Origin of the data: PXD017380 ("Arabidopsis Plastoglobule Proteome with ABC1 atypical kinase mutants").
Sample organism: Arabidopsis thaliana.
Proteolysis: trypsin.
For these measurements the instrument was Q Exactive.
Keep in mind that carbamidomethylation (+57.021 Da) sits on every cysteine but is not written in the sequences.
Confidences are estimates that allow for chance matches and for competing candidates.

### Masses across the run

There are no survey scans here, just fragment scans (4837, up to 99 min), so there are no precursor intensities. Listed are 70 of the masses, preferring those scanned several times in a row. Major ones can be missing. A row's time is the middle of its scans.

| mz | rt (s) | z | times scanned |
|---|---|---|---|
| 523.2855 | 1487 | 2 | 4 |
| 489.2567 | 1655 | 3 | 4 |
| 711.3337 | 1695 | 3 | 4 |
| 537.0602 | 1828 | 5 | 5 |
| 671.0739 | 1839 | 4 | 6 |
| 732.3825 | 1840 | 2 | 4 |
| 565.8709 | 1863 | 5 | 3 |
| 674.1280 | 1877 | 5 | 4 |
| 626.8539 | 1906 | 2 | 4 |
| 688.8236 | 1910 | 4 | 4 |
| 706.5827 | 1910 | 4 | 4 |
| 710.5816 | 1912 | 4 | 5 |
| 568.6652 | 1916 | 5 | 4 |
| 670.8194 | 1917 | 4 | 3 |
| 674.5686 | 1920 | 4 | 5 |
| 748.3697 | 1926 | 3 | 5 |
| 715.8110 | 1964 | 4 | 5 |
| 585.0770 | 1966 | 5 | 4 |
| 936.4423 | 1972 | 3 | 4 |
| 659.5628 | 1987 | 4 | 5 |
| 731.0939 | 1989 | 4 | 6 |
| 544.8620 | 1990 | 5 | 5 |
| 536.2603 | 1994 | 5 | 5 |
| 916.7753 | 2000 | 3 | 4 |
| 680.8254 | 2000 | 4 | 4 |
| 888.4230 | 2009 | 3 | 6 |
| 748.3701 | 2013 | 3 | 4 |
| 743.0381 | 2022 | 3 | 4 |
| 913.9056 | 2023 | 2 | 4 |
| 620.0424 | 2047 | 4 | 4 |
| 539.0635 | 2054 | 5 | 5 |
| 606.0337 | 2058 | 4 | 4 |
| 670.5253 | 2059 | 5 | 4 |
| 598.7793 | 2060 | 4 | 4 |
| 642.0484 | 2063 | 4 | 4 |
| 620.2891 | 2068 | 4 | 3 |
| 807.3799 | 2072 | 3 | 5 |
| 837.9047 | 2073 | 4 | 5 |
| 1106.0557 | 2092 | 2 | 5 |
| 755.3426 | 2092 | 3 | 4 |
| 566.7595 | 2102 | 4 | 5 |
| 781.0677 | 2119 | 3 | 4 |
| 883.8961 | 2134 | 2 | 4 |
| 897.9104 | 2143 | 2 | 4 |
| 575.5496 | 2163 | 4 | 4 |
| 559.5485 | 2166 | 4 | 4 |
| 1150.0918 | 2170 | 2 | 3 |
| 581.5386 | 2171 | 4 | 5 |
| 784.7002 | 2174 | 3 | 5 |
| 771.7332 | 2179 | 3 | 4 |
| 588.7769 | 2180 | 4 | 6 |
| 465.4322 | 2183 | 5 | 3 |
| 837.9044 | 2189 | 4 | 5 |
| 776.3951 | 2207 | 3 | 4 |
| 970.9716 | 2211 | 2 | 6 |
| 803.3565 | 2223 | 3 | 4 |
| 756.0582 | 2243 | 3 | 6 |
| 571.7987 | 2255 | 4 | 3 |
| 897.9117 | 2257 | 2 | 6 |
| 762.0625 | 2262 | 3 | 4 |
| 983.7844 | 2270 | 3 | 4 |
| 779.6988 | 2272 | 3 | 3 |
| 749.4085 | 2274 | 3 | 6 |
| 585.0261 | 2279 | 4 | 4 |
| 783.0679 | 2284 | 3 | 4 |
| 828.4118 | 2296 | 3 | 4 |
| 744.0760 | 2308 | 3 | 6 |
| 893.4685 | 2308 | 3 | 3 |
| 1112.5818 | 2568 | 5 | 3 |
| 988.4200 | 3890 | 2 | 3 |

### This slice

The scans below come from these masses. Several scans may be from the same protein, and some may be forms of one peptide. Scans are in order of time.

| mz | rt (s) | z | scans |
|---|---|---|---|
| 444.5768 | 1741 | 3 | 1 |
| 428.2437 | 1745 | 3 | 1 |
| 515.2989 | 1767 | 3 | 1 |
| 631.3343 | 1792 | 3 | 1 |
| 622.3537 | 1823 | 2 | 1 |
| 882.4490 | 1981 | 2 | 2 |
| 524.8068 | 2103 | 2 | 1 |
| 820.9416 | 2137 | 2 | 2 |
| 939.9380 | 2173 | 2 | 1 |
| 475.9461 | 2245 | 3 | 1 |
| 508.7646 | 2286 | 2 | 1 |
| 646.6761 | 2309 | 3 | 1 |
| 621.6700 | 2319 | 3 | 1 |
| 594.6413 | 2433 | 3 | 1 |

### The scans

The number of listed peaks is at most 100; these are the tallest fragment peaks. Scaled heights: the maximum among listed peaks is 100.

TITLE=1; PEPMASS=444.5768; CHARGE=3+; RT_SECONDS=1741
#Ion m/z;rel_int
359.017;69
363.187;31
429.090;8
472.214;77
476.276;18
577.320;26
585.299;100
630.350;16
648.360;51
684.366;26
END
Top candidate: AREDLVATLSEK, probability 0.99
Annotated peaks:
mz,ion
363.187,y3 +SEK
476.276,y4 +L
577.320,y5 +T
648.360,y6 +A
472.214,b4
585.299,b5 +L
684.366,b6 +V
630.350,y6-H2O

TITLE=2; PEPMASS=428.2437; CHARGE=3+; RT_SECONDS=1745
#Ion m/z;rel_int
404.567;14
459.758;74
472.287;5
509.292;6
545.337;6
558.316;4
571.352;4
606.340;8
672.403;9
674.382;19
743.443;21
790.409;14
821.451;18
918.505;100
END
Top candidate: APPVPFEEIRK, probability 0.99
Annotated peaks:
mz,ion
545.337,y4
674.382,y5 +E
821.451,y6 +F
918.505,y7 +P
459.758,y7²⁺
509.292,y8²⁺ +V
606.340,y10²⁺ +PP
404.567,y10³⁺

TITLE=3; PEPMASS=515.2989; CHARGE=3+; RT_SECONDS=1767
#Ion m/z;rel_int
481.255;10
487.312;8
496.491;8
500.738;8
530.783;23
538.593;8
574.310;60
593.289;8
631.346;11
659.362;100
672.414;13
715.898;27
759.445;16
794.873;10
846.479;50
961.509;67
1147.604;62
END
Top candidate: IIGISVDSSGKQALR, probability 0.99
Annotated peaks:
mz,ion
672.414,y6
759.445,y7 +S
846.479,y8 +S
961.509,y9 +D
481.255,y9²⁺
530.783,y10²⁺ +V
1147.604,y11 +S
574.310,y11²⁺
659.362,y13²⁺ +GI
715.898,y14²⁺ +I

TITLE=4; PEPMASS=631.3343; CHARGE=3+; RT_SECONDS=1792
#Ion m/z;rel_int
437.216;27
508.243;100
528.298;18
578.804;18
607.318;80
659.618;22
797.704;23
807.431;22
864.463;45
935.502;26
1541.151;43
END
Top candidate: KVVGQETSQAGSLVAFDR, probability 0.90
Annotated peaks:
mz,ion
437.216,y3 +FDR
508.243,y4 +A
607.318,y5 +V
807.431,y7 +SL
864.463,y8 +G
935.502,y9 +A

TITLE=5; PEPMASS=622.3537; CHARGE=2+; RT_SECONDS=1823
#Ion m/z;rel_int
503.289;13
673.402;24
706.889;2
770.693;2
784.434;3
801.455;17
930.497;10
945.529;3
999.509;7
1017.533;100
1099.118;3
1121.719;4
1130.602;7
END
Top candidate: IISEQGIASGIR, probability 0.99
Annotated peaks:
mz,ion
503.289,y5
673.402,y7 +GI
801.455,y8 +Q
930.497,y9 +E
1017.533,y10 +S
1130.602,y11 +I
784.434,y8-NH3
999.509,y10-H2O

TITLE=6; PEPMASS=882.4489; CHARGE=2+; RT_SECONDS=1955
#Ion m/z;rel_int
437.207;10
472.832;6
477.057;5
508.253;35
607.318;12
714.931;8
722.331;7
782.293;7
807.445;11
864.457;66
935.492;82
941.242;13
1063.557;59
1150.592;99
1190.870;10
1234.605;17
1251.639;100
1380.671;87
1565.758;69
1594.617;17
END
Compared with scan 4, the neutral mass is about 128.10 Da lighter. Recurring here: scan 4's y3, y4, y5, y7, y8 and y9.
Top candidate: VVGQETSQAGSLVAFDR, probability 0.99
Annotated peaks:
mz,ion
437.207,y3 +FDR
508.253,y4 +A
607.318,y5 +V
807.445,y7 +SL
864.457,y8 +G
935.492,y9 +A
1063.557,y10 +Q
1150.592,y11 +S
1251.639,y12 +T
1380.671,y13 +E
1565.758,y15 +GQ
1234.605,y12-NH3

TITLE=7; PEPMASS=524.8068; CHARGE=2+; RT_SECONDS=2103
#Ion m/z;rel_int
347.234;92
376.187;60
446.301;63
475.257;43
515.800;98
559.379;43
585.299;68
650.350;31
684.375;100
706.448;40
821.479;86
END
Top candidate: QVDFLVISK, probability 0.99
Annotated peaks:
mz,ion
347.234,y3 +ISK
446.301,y4 +V
559.379,y5 +L
706.448,y6 +F
821.479,y7 +D
585.299,b5-H2O
684.375,b6-H2O
515.800,precursor-H2O²⁺
376.187,int DFL
475.257,int VDFL

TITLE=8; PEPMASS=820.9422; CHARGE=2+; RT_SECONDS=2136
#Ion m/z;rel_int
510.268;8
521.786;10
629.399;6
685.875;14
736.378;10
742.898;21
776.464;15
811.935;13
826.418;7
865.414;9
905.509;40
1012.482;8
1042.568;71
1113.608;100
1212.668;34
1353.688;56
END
Top candidate: GVNGTVAHEFIIDLR, probability 0.99
Annotated peaks:
mz,ion
629.399,y5
776.464,y6 +F
905.509,y7 +E
1042.568,y8 +H
521.786,y8²⁺
1113.608,y9 +A
1212.668,y10 +V
685.875,y12²⁺ +GT
742.898,y13²⁺ +N
736.378,b8
865.414,b9 +E
1012.482,b10 +F
1353.688,b13 +IID
510.268,b6-H2O
811.935,precursor-H2O²⁺

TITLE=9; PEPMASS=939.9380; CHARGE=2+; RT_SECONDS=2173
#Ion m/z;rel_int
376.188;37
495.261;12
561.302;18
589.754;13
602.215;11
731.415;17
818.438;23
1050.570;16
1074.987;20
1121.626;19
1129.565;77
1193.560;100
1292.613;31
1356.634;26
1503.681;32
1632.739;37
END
Top candidate: FVEFYGNGM[+15.9949]SGLSLADR, probability 0.90
Annotated peaks:
mz,ion
561.302,y5
731.415,y7 +GL
818.438,y8 +S
1193.560,y12
1356.634,y13 +Y
1503.681,y14 +F
1632.739,y15 +E
376.188,b3 +FVE
1129.565,y12-CH4SO

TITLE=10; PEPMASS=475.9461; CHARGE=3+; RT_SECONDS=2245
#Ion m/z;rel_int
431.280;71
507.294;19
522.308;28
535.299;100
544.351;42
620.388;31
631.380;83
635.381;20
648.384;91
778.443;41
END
Top candidate: VHGLAGIFSLGLNK, probability 0.90
Annotated peaks:
mz,ion
544.351,y5
631.380,y6 +S
778.443,y7 +F
535.299,b6
648.384,b7 +I
620.388,a7

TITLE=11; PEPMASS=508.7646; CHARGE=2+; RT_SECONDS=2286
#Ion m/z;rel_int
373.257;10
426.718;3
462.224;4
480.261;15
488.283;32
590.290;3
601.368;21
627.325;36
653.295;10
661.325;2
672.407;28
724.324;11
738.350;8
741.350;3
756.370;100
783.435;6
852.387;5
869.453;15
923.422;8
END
Top candidate: FLEFFASR, probability 0.99
Annotated peaks:
mz,ion
480.261,y4
627.325,y5 +F
756.370,y6 +E
869.453,y7 +L
738.350,y6-H2O
426.718,y7-NH3²⁺

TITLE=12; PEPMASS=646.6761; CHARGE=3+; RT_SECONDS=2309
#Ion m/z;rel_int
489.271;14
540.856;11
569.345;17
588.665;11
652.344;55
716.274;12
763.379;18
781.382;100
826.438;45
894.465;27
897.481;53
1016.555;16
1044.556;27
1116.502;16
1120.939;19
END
Top candidate: RIEAVAGEAFIEYINSR, probability 0.90
Annotated peaks:
mz,ion
489.271,y4
652.344,y5 +Y
781.382,y6 +E
894.465,y7 +I
569.345,b5
826.438,b8 +AGE
897.481,b9 +A
1044.556,b10 +F
763.379,y6-H2O
1016.555,a10

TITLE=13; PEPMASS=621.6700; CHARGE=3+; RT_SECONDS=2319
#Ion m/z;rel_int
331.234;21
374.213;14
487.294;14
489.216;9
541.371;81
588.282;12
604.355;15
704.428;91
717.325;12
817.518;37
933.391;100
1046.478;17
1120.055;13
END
Top candidate: VPNNYETDLIYPIIAK, probability 0.90
Annotated peaks:
mz,ion
331.234,y3 +IAK
541.371,y5 +PI
704.428,y6 +Y
817.518,y7 +I
588.282,b5
717.325,b6 +E
933.391,b8 +TD
1046.478,b9 +L
487.294,int LIYP

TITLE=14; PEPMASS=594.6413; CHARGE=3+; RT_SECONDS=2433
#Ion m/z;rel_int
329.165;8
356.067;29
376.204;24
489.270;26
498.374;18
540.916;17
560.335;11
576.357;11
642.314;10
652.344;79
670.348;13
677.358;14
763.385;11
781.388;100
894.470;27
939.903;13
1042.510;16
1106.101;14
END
Compared with scan 12, this peptide measures about 156.10 Da lighter. The peaks in common include that scan's y5, y6 and y7. Moved by the same mass: scan 12's b8 to 670.348 (b7 here).
Top candidate: IEAVAGEAFIEYINSR, probability 0.90
Annotated peaks:
mz,ion
652.344,y5
781.388,y6 +E
894.470,y7 +I
670.348,b7

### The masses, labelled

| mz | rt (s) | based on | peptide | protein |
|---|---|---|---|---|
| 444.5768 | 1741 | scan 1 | AREDLVATLSEK | EMB86 |
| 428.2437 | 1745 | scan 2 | APPVPFEEIRK | At5g05200 |
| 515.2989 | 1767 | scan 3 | IIGISVDSSGKQALR | GLDP1 |
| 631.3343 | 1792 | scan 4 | KVVGQETSQAGSLVAFDR | EMB86 |
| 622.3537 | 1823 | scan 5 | IISEQGIASGIR | EMB86 |
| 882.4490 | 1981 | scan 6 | VVGQETSQAGSLVAFDR | EMB86 |
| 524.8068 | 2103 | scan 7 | QVDFLVISK | GDPDL1 (or a close relative) |
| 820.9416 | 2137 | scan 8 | GVNGTVAHEFIIDLR | GLDP1 (or a close relative) |
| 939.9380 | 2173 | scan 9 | FVEFYGNGM[+15.9949]SGLSLADR | ACO3 |
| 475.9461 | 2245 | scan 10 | VHGLAGIFSLGLNK | GLDP1 |
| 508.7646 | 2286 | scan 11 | FLEFFASR | EMB86 |
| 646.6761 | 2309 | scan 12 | RIEAVAGEAFIEYINSR | EMB86 |
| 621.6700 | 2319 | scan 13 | VPNNYETDLIYPIIAK | EMB86 |
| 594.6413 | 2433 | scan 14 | IEAVAGEAFIEYINSR | EMB86 |

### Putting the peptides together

- Scans 1, 4, 5, 6, 11, 12, 13 and 14: 8 peptides of Alanine--tRNA ligase, chloroplastic/mitochondrial (EMB86, Q9FFC7). These scans cover residues 87-94, 311-326, 667-684, 774-802 and 965-976 of its 978 residues.
- Scans 3, 8 and 10: 3 peptides of Glycine dehydrogenase (decarboxylating) 1, mitochondrial (GLDP1, Q94B78). These scans cover residues 368-382, 431-444 and 877-891 of its 1037 residues. 1 of the peptides could also come from a close relative.